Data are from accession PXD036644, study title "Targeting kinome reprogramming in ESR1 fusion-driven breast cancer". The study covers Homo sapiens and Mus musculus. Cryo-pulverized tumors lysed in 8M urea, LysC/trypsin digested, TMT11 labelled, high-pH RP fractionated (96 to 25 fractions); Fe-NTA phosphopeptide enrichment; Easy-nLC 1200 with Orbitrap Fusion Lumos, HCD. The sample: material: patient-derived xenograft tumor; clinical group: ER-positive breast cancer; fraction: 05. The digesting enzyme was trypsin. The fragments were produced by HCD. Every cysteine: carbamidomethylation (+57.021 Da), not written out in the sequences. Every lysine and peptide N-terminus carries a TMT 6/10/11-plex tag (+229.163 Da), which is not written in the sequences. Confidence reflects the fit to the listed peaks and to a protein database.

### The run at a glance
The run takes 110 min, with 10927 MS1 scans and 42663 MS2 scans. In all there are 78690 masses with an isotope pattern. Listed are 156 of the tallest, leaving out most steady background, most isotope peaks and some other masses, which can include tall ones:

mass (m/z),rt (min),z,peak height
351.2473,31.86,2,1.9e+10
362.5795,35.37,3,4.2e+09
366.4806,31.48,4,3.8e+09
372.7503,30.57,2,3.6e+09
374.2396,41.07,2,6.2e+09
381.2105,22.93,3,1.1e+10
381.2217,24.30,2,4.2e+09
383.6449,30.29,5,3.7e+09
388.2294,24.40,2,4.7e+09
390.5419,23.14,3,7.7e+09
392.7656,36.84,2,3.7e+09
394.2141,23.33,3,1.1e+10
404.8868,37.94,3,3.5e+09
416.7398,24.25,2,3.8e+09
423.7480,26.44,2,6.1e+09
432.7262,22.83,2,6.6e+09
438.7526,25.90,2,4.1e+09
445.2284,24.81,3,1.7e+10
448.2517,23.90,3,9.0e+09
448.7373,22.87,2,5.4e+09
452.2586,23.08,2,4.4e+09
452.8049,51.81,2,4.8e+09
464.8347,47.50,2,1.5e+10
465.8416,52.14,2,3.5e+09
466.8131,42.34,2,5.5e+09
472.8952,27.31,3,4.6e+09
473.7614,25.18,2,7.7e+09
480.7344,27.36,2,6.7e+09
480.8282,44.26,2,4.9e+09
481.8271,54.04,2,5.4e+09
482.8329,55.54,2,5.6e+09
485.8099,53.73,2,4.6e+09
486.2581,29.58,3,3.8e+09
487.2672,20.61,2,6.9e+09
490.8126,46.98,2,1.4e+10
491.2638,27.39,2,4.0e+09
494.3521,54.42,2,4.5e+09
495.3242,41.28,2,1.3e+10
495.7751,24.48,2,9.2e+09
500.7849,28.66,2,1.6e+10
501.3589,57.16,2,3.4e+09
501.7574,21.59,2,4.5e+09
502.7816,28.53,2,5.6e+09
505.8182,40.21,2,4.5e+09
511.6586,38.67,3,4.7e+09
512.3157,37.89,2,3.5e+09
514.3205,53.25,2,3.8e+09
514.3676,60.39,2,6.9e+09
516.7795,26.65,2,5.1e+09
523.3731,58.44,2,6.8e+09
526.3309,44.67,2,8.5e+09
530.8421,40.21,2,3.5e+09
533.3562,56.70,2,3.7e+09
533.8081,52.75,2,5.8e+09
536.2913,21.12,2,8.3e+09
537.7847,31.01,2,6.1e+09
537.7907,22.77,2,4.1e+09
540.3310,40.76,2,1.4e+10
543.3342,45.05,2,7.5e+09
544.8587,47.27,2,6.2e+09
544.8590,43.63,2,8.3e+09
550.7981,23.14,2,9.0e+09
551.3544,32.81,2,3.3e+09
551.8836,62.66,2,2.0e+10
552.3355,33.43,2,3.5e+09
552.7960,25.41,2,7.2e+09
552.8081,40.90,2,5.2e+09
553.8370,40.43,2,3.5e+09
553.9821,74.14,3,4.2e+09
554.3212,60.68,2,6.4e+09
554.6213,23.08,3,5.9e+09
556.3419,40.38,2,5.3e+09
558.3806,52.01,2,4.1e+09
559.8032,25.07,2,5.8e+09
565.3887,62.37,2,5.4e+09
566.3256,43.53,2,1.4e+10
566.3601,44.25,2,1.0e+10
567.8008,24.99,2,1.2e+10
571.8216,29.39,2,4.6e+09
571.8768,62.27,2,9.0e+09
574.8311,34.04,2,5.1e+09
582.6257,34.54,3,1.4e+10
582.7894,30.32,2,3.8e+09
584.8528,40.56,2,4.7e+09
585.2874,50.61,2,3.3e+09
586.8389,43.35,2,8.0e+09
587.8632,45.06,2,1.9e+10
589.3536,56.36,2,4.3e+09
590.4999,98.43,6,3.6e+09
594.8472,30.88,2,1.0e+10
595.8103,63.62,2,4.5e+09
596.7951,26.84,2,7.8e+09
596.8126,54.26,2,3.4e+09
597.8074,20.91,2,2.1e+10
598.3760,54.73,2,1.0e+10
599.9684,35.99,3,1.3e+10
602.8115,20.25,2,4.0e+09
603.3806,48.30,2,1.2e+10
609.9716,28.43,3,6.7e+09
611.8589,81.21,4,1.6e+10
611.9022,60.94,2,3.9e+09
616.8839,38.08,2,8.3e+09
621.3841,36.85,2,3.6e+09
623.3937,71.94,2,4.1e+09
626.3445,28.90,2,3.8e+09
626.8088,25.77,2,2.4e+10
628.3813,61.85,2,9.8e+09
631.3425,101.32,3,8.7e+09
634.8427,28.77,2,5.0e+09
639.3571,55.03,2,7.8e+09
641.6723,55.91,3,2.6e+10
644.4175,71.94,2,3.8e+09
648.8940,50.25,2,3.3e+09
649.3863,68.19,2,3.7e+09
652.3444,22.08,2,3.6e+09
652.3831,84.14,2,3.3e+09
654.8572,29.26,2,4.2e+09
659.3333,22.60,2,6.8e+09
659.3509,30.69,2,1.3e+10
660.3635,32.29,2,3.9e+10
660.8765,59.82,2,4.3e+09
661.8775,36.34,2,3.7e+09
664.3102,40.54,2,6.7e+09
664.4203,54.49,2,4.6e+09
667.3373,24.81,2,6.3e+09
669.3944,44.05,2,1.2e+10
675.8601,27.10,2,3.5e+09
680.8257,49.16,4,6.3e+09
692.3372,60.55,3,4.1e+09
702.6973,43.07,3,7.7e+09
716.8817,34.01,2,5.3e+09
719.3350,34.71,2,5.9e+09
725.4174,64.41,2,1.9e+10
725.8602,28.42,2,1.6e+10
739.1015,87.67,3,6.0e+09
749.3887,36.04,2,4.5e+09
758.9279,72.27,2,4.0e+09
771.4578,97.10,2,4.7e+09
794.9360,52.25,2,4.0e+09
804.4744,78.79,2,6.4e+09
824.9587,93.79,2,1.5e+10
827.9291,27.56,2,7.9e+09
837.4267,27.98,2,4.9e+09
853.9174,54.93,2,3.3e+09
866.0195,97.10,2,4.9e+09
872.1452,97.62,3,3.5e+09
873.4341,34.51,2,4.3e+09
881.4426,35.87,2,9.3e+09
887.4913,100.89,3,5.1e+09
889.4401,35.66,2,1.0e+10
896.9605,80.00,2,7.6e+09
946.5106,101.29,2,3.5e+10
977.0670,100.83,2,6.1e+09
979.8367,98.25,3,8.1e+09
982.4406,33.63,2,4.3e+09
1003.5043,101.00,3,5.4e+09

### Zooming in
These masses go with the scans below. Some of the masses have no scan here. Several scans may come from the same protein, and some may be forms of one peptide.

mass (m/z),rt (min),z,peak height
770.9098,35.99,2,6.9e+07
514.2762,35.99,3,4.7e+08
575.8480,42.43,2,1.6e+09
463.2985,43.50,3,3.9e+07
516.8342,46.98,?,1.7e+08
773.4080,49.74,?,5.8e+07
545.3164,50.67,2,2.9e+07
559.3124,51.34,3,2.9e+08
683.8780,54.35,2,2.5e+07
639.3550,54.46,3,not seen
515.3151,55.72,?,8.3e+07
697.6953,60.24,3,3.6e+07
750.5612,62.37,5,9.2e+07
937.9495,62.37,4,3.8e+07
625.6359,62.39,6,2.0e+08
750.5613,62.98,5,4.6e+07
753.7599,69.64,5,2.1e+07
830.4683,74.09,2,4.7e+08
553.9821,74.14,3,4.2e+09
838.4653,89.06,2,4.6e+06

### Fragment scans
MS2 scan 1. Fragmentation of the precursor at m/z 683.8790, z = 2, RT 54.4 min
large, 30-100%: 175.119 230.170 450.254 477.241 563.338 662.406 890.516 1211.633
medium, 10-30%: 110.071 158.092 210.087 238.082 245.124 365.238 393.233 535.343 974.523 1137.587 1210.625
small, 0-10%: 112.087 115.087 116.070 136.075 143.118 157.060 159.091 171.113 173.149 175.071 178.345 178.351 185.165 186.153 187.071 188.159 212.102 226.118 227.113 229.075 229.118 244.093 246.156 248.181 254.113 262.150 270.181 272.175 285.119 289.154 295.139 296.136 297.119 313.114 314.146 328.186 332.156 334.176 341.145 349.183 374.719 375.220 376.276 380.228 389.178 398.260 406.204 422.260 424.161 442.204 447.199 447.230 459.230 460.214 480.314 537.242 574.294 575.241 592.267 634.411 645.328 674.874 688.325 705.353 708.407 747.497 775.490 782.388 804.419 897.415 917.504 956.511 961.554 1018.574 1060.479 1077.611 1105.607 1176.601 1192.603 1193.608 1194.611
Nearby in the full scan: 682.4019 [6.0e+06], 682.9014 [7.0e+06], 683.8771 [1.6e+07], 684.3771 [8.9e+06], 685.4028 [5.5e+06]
Assignments:
immonium R-17: 112.087
immonium Y: 136.075
internal-GI-28: 143.118
internal-SS-18: 157.060
y1-17: 158.092
internal-GI: 171.113
internal-SS: 175.071
y1: 175.119
internal-DA: 187.071
internal-LD: 229.118
cleaved tag: 230.170
internal-DAG: 244.093
y2-17: 245.124
y2: 262.150
internal-GIV: 270.181
internal-VLD: 328.186
y3-17: 332.156
y3: 349.183
a1: 365.238
y4-17: 389.178
b1: 393.233
y4: 406.204
a2: 422.260
b2: 450.254
y5-18: 459.230
y5-17: 460.214
y5: 477.241
a3: 535.343
b3: 563.338
y6-17: 575.241
y6: 592.267
a4: 634.411
b4: 662.406
p-18(2+): 674.874
y7-17: 688.325
y7: 705.353
a5: 747.497
b5: 775.490
y8: 804.419
b6: 890.516
y9: 917.504
y10-18: 956.511
b7: 961.554
y10: 974.523
b8: 1018.574
a9: 1077.611
b9: 1105.607
Plausible peptides:
#1 YGIVLDAGSSR (99%)

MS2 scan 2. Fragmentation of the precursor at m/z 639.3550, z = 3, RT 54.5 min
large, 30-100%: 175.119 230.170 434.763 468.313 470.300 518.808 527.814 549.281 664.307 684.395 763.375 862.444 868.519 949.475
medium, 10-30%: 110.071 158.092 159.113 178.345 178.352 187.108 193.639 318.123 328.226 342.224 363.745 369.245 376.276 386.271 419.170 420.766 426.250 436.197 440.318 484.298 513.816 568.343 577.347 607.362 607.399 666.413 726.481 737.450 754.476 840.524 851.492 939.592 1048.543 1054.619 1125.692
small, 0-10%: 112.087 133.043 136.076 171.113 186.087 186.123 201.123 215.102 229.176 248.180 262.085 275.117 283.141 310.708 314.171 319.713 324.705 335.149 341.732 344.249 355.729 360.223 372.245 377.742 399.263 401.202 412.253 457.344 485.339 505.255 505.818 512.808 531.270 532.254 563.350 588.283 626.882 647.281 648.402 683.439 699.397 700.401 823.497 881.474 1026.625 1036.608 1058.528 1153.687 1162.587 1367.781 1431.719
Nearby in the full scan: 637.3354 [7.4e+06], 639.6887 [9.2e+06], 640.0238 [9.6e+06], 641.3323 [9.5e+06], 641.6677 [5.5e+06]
Assignments:
immonium R-17: 112.087
immonium C(cam): 133.043
y1-17: 158.092
internal-VS-28: 159.113
y1: 175.119
internal-AN: 186.087
internal-VS: 187.108
b1(2+): 193.639
internal-VD: 215.102
cleaved tag: 230.170
internal-TC: 262.085
internal-VVD: 314.171
y2-17: 318.123
y2: 335.149
b4(2+): 342.224
b5(2+): 377.742
b1: 386.271
internal-SVVD: 401.202
y3-17: 419.170
b6-17(2+): 426.250
b6(2+): 434.763
y3: 436.197
a2: 457.344
b2-17: 468.313
b7(2+): 484.298
b2: 485.339
b8-18(2+): 518.808
b8(2+): 527.814
y4-18: 531.270
y4-17: 532.254
y4: 549.281
b9-18(2+): 568.343
b9(2+): 577.347
b10(2+): 626.882
y5-17: 647.281
y5: 664.307
b4-17: 666.413
b4: 683.439
b11(2+): 684.395
a5: 726.481
b5-17: 737.450
b5: 754.476
y6: 763.375
a6: 840.524
b6-17: 851.492
y7: 862.444
b6: 868.519
y8: 949.475
a8: 1026.625
b8-18: 1036.608
y9: 1048.543
b8: 1054.619
a9: 1125.692
b9: 1153.687
y10: 1162.587
b11: 1367.781
y13: 1431.719
Plausible peptides:
#1 RVPTANVSVVDLTCR (99%)

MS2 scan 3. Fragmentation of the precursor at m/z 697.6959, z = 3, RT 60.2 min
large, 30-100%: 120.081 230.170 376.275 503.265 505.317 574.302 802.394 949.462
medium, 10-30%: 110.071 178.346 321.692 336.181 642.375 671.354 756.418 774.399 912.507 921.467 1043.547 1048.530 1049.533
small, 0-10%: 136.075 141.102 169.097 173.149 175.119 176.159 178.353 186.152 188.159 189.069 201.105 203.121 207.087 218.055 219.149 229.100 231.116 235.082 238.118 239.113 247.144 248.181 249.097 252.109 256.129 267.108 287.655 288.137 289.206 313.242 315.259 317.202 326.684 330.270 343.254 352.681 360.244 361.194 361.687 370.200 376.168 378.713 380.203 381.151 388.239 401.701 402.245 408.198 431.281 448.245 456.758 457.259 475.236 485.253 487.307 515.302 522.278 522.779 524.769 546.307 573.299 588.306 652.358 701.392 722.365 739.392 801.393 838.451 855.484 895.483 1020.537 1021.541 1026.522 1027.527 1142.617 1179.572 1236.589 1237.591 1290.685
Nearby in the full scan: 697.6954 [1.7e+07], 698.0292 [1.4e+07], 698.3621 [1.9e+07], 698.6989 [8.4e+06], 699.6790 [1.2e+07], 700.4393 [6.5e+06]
Assignments:
immonium H: 110.071
immonium F: 120.081
internal-AP-28: 141.102
internal-AP: 169.097
internal-MG: 189.069
internal-PM-28: 201.105
internal-VM-28: 203.121
internal-FV-28: 219.149
internal-PM: 229.100
cleaved tag: 230.170
internal-VM: 231.116
internal-HE-28: 239.113
internal-FV: 247.144
internal-HE-18: 249.097
internal-NH: 252.109
internal-HE: 267.108
internal-VMG: 288.137
a1: 289.206
b1: 317.202
y3(2+): 321.692
a2: 360.244
y4-17(2+): 370.200
internal-PMF: 376.168
y1: 376.275
y4(2+): 378.713
internal-NHE: 381.151
b2: 388.239
internal-GVNH: 408.198
y6-17(2+): 448.245
y6(2+): 456.758
y6(2+) 13C: 457.259
internal-PMFV: 475.236
b3-18: 485.253
y2-18: 487.307
b3: 503.265
y2: 505.317
y7(2+): 522.278
y7(2+) 13C: 522.779
a4: 546.307
b4: 574.302
y3: 642.375
b5: 671.354
y4-17: 739.392
y4: 756.418
a6: 774.399
b6: 802.394
y5: 855.484
y6-17: 895.483
y6: 912.507
a7: 921.467
b7: 949.462
a8: 1020.537
a8 13C: 1021.541
y7-17: 1026.522
y7-17 13C: 1027.527
y7: 1043.547
b8: 1048.530
b8 13C: 1049.533
y8: 1142.617
b9: 1179.572
b10: 1236.589
Plausible peptides:
#1 SADAPMFVMGVNHEK (99%)

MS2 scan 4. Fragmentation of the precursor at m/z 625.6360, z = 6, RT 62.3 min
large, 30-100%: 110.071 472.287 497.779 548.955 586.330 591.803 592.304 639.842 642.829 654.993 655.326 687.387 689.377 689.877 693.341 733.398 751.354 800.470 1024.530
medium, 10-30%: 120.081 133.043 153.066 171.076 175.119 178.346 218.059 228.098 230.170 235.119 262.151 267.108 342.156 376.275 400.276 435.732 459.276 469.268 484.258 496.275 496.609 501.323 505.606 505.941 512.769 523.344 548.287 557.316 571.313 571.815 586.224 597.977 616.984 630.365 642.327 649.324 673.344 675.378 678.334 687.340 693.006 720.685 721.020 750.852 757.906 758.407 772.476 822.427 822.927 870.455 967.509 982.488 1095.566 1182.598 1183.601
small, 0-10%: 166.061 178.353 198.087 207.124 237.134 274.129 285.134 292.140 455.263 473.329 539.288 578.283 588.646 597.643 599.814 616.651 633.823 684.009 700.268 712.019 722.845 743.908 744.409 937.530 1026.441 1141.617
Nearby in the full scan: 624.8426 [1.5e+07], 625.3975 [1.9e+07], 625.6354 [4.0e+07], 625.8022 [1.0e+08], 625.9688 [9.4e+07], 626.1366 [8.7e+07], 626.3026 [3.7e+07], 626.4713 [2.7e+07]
Assignments:
immonium H: 110.071
immonium F: 120.081
immonium C(cam): 133.043
y1: 175.119
internal-PH-28: 207.124
internal-GC: 218.059
cleaved tag: 230.170
internal-PH: 235.119
internal-HV: 237.134
y2: 262.151
internal-HE: 267.108
internal-FH: 285.134
internal-GPH: 292.140
internal-HGF: 342.156
b2: 400.276
y7(2+): 435.732
y4-17: 455.263
b7(2+): 469.268
y4: 472.287
a3: 473.329
y8(2+): 484.258
b8(2+): 497.779
b3: 501.323
b12(3+): 505.606
b12(3+) 13C: 505.941
y9(2+): 512.769
y10(2+): 548.287
b9(2+): 571.313
b9(2+) 13C: 571.815
y5: 586.330
y11(2+): 591.803
y11(2+) 13C: 592.304
b14(3+): 597.643
b14(3+) 13C: 597.977
b15(3+): 616.651
b15(3+) 13C: 616.984
b4: 630.365
b10(2+): 639.842
y12(2+): 642.327
y12(2+) 13C: 642.829
b16(3+): 654.993
b16(3+) 13C: 655.326
b5: 687.387
b11(2+): 689.377
b11(2+) 13C: 689.877
b17(3+): 693.006
b17(3+) 13C: 693.341
y6: 733.398
y14(2+): 750.852
y14(2+) 13C: 751.354
b12(2+): 757.906
b12(2+) 13C: 758.407
a6: 772.476
b6: 800.470
b13(2+): 822.427
b13(2+) 13C: 822.927
y7: 870.455
b7: 937.530
y8: 967.509
y9: 1024.530
y10: 1095.566
b9: 1141.617
y11: 1182.598
y11 13C: 1183.601
Plausible peptides:
#1 GLTEGLHGFHVHEFGDNTAGCTSAGPHFNPLSR (99%)

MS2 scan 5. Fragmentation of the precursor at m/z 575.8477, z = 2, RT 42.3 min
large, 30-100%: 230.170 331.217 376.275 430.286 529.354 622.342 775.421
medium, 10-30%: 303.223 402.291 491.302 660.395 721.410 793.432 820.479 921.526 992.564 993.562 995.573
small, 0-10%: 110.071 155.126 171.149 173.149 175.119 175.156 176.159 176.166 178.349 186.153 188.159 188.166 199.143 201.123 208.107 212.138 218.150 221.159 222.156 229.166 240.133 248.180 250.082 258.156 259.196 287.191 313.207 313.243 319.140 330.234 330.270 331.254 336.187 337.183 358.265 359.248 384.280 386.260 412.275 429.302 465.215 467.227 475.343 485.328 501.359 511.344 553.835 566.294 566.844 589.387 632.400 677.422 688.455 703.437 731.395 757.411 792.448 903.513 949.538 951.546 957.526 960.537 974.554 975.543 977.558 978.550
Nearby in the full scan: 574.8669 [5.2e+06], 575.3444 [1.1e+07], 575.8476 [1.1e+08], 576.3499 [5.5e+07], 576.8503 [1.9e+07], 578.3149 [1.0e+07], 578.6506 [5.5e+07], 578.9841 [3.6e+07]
Assignments: -
Plausible peptides: no reliable match

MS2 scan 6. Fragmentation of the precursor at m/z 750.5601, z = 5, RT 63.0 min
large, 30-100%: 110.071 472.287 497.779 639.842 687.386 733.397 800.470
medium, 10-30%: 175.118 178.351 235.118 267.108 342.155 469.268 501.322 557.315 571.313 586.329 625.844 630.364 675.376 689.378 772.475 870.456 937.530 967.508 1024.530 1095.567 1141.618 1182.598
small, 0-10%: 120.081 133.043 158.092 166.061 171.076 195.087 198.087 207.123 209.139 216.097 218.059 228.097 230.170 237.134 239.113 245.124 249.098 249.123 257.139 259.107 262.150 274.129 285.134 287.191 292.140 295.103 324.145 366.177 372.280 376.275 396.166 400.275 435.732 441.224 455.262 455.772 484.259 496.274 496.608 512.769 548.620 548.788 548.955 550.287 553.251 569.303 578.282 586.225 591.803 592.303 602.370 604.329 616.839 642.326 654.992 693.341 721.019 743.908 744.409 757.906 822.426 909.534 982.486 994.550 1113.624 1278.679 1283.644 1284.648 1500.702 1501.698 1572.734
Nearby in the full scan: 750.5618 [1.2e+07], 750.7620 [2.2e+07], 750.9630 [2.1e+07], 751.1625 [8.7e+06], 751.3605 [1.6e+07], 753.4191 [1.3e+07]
Same neutral mass as scan 4, in a different charge state. Recurring here: scan 4's y8, y8(2+), y9, y9(2+), y10, y11, y11(2+) and y12(2+).
Assignments:
immonium H: 110.071
immonium F: 120.081
immonium C(cam): 133.043
y1-17: 158.092
y1: 175.118
internal-HG: 195.087
internal-NT-18: 198.087
internal-PH-28: 207.123
internal-HV-28: 209.139
internal-NT: 216.097
internal-GC: 218.059
cleaved tag: 230.170
internal-PH: 235.118
internal-HV: 237.134
internal-HE-28: 239.113
y2-17: 245.124
internal-HE-18: 249.098
internal-FH-28: 257.139
y2: 262.150
internal-HE: 267.108
internal-FH: 285.134
b1: 287.191
internal-GPH: 292.140
internal-HGF: 342.155
internal-VHE: 366.177
a2: 372.280
b2: 400.275
y7(2+): 435.732
internal-GFHV: 441.224
y4-17: 455.262
b7(2+): 469.268
y4: 472.287
y8(2+): 484.259
b8(2+): 497.779
b3: 501.322
y9(2+): 512.769
b13(3+): 548.620
b13(3+) 13C: 548.955
y5-17: 569.303
b9(2+): 571.313
y5: 586.329
y11(2+): 591.803
y11(2+) 13C: 592.303
a4: 602.370
b4: 630.364
b10(2+): 639.842
y12(2+): 642.326
b16(3+): 654.992
b5: 687.386
b11(2+): 689.378
y6: 733.397
b12(2+): 757.906
a6: 772.475
b6: 800.470
b13(2+): 822.426
y7: 870.456
a7: 909.534
b7: 937.530
y8: 967.508
b8: 994.550
y9: 1024.530
y10: 1095.567
a9: 1113.624
b9: 1141.618
y11: 1182.598
b10: 1278.679
y12: 1283.644
y12 13C: 1284.648
y14: 1500.702
y14 13C: 1501.698
Plausible peptides:
#1 GLTEGLHGFHVHEFGDNTAGCTSAGPHFNPLSR (99%)

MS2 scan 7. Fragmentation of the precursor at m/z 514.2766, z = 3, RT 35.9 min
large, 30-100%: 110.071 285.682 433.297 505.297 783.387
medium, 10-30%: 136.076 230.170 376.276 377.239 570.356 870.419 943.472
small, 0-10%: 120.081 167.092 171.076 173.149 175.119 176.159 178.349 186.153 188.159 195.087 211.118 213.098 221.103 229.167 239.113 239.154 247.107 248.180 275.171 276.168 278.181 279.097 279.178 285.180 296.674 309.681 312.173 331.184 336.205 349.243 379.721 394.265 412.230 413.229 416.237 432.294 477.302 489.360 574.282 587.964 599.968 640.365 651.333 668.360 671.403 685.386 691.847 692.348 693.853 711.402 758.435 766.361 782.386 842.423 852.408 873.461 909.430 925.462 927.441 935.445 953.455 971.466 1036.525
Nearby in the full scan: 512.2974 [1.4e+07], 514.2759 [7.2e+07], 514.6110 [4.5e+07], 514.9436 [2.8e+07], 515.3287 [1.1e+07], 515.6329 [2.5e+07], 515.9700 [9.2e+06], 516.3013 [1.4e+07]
Assignments:
immonium H: 110.071
immonium F: 120.081
immonium Y: 136.076
internal-HG-28: 167.092
internal-HG: 195.087
internal-TH-28: 211.118
internal-TH-18: 221.103
cleaved tag: 230.170
internal-TH: 239.113
internal-YD: 279.097
y3(2+): 285.682
y4(2+): 336.205
a1: 349.243
y1: 376.276
b1: 377.239
y5(2+): 379.721
y2: 433.297
a2: 477.302
b2: 505.297
y3: 570.356
a3: 640.365
b3-17: 651.333
b3: 668.360
y4: 671.403
y5: 758.435
b4-17: 766.361
b4: 783.387
a5: 842.423
b5-18: 852.408
b5: 870.419
y6: 873.461
a6: 943.472
b6-18: 953.455
b6: 971.466
y7: 1036.525
Plausible peptides:
#1 FQYDSTHGK (99%)

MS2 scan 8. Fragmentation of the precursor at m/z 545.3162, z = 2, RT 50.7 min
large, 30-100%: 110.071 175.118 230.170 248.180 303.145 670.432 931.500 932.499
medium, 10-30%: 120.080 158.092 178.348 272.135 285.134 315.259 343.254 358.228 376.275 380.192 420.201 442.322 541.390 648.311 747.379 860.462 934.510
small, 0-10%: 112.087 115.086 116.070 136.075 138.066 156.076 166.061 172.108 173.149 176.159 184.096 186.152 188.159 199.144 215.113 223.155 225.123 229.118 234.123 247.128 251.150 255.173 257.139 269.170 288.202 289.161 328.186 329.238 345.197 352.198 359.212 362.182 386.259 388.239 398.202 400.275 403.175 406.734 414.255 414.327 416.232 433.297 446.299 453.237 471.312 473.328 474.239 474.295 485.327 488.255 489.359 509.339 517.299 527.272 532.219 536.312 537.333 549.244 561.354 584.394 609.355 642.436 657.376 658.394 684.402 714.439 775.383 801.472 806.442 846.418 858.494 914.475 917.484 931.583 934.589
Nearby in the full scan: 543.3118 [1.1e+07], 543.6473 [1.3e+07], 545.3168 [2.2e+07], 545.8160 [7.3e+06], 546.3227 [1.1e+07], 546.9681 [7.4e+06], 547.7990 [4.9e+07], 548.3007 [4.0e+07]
Assignments:
immonium R-17: 112.087
y1-17: 158.092
y1: 175.118
y2-17: 215.113
cleaved tag: 230.170
y3-17: 272.135
y3: 289.161
a1: 315.259
internal-VVE: 328.186
b1: 343.254
y4-17: 403.175
a2: 414.327
y4: 420.201
b2: 442.322
y5-17: 532.219
p-18(2+): 536.312
b3: 541.390
y5: 549.244
a4: 642.436
y6: 648.311
b4: 670.432
y7: 747.379
b5: 801.472
b6: 858.494
Plausible peptides:
#1 LVVEMGGR (99%)

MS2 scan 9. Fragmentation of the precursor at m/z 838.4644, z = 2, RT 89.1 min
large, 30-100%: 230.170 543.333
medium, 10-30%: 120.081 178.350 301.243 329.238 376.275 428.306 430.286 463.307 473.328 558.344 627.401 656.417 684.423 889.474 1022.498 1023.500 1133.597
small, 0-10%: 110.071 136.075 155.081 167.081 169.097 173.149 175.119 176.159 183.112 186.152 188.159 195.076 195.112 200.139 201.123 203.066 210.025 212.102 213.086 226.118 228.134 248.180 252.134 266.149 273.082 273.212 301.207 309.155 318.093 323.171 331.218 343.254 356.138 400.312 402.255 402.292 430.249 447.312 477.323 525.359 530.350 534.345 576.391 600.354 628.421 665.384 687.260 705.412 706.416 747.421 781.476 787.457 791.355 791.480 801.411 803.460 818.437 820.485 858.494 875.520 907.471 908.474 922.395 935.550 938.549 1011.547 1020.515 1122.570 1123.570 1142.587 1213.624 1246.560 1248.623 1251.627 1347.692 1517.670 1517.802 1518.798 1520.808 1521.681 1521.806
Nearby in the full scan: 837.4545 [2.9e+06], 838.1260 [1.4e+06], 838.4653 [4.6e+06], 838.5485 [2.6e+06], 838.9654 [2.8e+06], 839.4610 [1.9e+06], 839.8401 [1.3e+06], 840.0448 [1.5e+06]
Assignments:
immonium H: 110.071
cleaved tag: 230.170
a1: 301.243
b1: 329.238
internal-MAH(ox): 356.138
y1: 376.275
a2: 400.312
b2: 428.306
y2: 463.307
y3: 534.345
b3: 543.333
a4: 628.421
b4: 656.417
y4: 665.384
b5: 787.457
y5-17: 801.411
y5: 818.437
b6: 858.494
y6: 889.474
b7: 1011.547
y7: 1020.515
y8: 1133.597
b8: 1142.587
b9: 1213.624
y9: 1248.623
y10: 1347.692
Plausible peptides:
#1 VVDLMAH(ox)MASK (65%)
#2 VVDLMAHM(ox)ASK (30%)
Localization is not certain.

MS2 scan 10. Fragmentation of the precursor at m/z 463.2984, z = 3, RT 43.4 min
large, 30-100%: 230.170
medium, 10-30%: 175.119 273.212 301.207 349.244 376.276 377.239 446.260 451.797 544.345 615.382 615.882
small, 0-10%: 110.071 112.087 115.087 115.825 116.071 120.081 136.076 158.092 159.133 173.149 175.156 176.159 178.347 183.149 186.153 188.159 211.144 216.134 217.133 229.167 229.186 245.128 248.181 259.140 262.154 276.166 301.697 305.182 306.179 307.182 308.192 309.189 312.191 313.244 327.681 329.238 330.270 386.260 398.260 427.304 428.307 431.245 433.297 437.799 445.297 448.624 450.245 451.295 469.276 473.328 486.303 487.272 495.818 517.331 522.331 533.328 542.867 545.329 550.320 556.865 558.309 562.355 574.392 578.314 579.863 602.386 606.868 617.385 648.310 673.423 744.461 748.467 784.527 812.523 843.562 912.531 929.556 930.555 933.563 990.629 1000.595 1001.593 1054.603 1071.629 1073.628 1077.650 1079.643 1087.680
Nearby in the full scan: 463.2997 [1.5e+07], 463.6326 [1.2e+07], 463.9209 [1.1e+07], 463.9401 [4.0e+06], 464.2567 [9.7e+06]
Assignments:
immonium R-17: 112.087
immonium F: 120.081
y1-17: 158.092
y1: 175.119
cleaved tag: 230.170
y2-17: 259.140
a1: 273.212
y2: 276.166
b1: 301.207
internal-PIT: 312.191
b2: 398.260
b4(2+): 451.797
y4-17: 469.276
y4: 486.303
y6(2+): 495.818
a3: 517.331
y7(2+): 544.345
b3: 545.329
b6(2+): 556.865
internal-PFK: 602.386
internal-PFKPI: 812.523
y5: 843.562
y6: 990.629
y7: 1087.680
Plausible peptides:
#1 APFKPITR (99%)

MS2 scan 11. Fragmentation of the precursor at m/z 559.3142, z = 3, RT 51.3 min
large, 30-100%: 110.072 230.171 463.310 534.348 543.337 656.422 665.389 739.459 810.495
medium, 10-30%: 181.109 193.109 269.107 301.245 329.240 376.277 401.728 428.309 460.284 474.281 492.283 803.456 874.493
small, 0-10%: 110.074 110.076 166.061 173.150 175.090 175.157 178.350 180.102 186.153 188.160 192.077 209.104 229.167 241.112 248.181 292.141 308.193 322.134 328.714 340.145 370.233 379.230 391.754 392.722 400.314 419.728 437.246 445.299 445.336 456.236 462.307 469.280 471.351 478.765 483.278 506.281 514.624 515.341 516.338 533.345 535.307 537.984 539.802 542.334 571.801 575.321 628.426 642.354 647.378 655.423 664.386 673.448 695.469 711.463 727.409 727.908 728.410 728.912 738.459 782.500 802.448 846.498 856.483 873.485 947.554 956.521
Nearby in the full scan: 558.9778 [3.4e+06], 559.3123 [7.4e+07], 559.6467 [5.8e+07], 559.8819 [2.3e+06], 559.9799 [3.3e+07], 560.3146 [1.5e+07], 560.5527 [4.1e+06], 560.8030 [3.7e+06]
Assignments:
immonium H: 110.072
internal-AH-28: 181.109
internal-AH: 209.104
cleaved tag: 230.171
internal-HM-28: 241.112
internal-HM: 269.107
a1: 301.245
b1: 329.240
internal-AHM: 340.145
y1: 376.277
y5-18(2+): 392.722
a2: 400.314
y5(2+): 401.728
b2: 428.309
y6(2+): 437.246
y2-18: 445.299
y2: 463.310
b7(2+): 506.281
a3: 515.341
y3-18: 516.338
y3: 534.348
p-64(3+): 537.984
b3: 543.337
b8(2+): 571.801
a4: 628.426
y4-18: 647.378
b4: 656.422
y4: 665.389
b5-64: 739.459
y5: 802.448
b5: 803.456
b6-64: 810.495
a6: 846.498
b6-18: 856.483
y6: 873.485
b6: 874.493
b7-64: 947.554
y7-64: 956.521
Plausible peptides:
#1 VVDLM(ox)AHMASK (99%)

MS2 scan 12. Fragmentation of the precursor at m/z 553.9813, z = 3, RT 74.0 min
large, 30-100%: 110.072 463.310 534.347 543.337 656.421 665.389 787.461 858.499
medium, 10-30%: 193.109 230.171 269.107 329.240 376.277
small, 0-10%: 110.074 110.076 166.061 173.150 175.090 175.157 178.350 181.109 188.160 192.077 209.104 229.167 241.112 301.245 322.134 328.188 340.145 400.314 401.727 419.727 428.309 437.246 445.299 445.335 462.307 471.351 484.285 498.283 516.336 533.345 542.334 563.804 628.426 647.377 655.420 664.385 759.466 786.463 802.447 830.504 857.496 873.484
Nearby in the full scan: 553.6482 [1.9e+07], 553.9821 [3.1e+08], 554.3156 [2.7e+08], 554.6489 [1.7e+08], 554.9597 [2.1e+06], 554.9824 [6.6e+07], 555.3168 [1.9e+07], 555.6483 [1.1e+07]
Relative to scan 11, the neutral mass is about 16.00 Da lighter. The peaks in common include scan 11's y1, y2, y3, y4, y5, y5(2+), y6 and y6(2+). Shifted by that mass, divided by the ion's charge: scan 11's b5 to 787.461, b6 to 858.499, b7(2+) to 498.283, b8(2+) to 563.804.
Assignments:
immonium H: 110.072
internal-AH-28: 181.109
internal-AH: 209.104
cleaved tag: 230.171
internal-HM-28: 241.112
internal-HM: 269.107
a1: 301.245
internal-VDL: 328.188
b1: 329.240
internal-MAH: 340.145
y1: 376.277
a2: 400.314
y5(2+): 401.727
b2: 428.309
y6(2+): 437.246
y2-18: 445.299
y2: 463.310
b7(2+): 498.283
y3-18: 516.336
y3: 534.347
b3: 543.337
b8(2+): 563.804
a4: 628.426
y4-18: 647.377
b4: 656.421
y4: 665.389
a5: 759.466
b5: 787.461
y5: 802.447
a6: 830.504
b6: 858.499
y6: 873.484
Plausible peptides:
#1 VVDLMAHMASK (99%)

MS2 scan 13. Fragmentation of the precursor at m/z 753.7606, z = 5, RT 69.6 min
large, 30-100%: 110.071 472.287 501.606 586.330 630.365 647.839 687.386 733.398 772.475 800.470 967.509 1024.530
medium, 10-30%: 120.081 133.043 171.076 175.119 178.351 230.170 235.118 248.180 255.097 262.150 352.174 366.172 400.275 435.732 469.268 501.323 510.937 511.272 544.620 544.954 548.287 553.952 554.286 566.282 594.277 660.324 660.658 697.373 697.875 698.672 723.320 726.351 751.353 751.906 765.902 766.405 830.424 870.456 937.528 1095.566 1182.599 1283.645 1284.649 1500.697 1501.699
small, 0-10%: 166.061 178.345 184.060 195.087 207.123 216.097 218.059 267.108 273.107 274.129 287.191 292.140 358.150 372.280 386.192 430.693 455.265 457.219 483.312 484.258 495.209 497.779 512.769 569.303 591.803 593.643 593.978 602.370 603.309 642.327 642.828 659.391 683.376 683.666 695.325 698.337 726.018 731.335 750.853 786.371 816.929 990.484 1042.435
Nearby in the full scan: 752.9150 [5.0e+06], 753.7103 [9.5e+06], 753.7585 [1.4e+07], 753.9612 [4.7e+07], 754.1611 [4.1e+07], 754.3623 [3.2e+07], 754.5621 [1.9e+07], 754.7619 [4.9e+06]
Relative to scan 4, the neutral mass is about 15.99 Da heavier. Recurring here: that scan's y9, y9(2+), y10, y10(2+), y11, y11(2+), y12(2+) and y14(2+). Moved by the same mass, divided by the ion's charge: scan 4's b10(2+) to 647.839, b11(2+) to 697.373, b12(2+) to 765.902, b12(3+) to 510.937, b13(2+) to 830.424.
Assignments:
immonium H: 110.071
immonium F: 120.081
immonium C(cam): 133.043
y1: 175.119
internal-HG: 195.087
internal-PH-28: 207.123
internal-NT: 216.097
internal-GC: 218.059
cleaved tag: 230.170
internal-PH: 235.118
y2: 262.150
internal-HE: 267.108
b1: 287.191
internal-GPH: 292.140
internal-GFH(ox): 358.150
a2: 372.280
b2: 400.275
y7(2+): 435.732
y4-17: 455.265
internal-GFH(ox)V: 457.219
b7(2+): 469.268
y4: 472.287
b3-18: 483.312
y8(2+): 484.258
internal-HGFH(ox): 495.209
b8(2+): 497.779
b3: 501.323
b12(3+): 510.937
b12(3+) 13C: 511.272
y9(2+): 512.769
y10(2+): 548.287
b13(3+): 553.952
b13(3+) 13C: 554.286
y5-17: 569.303
y5: 586.330
y11(2+): 591.803
a4: 602.370
b4: 630.365
y12(2+): 642.327
y12(2+) 13C: 642.828
b10(2+): 647.839
a5: 659.391
b16(3+): 660.324
b16(3+) 13C: 660.658
b5: 687.386
b11(2+): 697.373
b11(2+) 13C: 697.875
b17(3+): 698.337
b17(3+) 13C: 698.672
y6: 733.398
y14(2+): 750.853
y14(2+) 13C: 751.353
b12(2+): 765.902
b12(2+) 13C: 766.405
a6: 772.475
y15(2+): 786.371
b6: 800.470
b13(2+): 830.424
y7: 870.456
b7: 937.528
y8: 967.509
y9: 1024.530
y10: 1095.566
y11: 1182.599
y12: 1283.645
y12 13C: 1284.649
y14: 1500.697
y14 13C: 1501.699
Plausible peptides:
#1 GLTEGLHGFH(ox)VHEFGDNTAGCTSAGPHFNPLSR (75%)
#2 something else (25%)

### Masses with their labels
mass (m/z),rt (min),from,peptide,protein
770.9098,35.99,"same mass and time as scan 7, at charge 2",FQYDSTHGK,GAPDH
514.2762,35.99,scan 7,FQYDSTHGK,GAPDH
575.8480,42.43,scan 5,unlabelled,-
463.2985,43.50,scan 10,APFKPITR,MRPL16
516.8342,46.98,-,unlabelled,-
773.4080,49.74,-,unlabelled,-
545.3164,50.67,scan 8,LVVEMGGR,MRPL16
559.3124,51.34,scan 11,VVDLM(ox)AHMASK,GAPDH
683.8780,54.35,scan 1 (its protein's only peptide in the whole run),YGIVLDAGSSR,ENTPD3 (rests on one peptide)
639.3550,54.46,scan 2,RVPTANVSVVDLTCR,GAPDH
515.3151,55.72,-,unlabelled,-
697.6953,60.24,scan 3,SADAPMFVMGVNHEK,GAPDH
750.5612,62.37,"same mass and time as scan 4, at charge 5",GLTEGLHGFHVHEFGDNTAGCTSAGPHFNPLSR,SOD1
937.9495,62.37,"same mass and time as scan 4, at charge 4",GLTEGLHGFHVHEFGDNTAGCTSAGPHFNPLSR,SOD1
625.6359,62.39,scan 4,GLTEGLHGFHVHEFGDNTAGCTSAGPHFNPLSR,SOD1
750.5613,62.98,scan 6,GLTEGLHGFHVHEFGDNTAGCTSAGPHFNPLSR,SOD1
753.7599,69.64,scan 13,GLTEGLHGFH(ox)VHEFGDNTAGCTSAGPHFNPLSR (uncertain),"SOD1, if the peptide is right"
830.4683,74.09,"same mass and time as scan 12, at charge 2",VVDLMAHMASK,GAPDH
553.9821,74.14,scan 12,VVDLMAHMASK,GAPDH
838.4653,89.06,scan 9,VVDLMAH(ox)MASK (site uncertain),GAPDH

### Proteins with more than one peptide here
- Scans 2, 3, 7, 9, 11 and 12: 4 peptides of Glyceraldehyde-3-phosphate dehydrogenase (GAPDH, P04406). These scans cover residues 47-55, 125-139, 234-248 and 324-334 of its 335 residues.
- Scans 8 and 10: 2 peptides of Large ribosomal subunit protein uL16m (MRPL16, Q9NX20). These scans cover residues 126-133 and 159-166 of its 251 residues.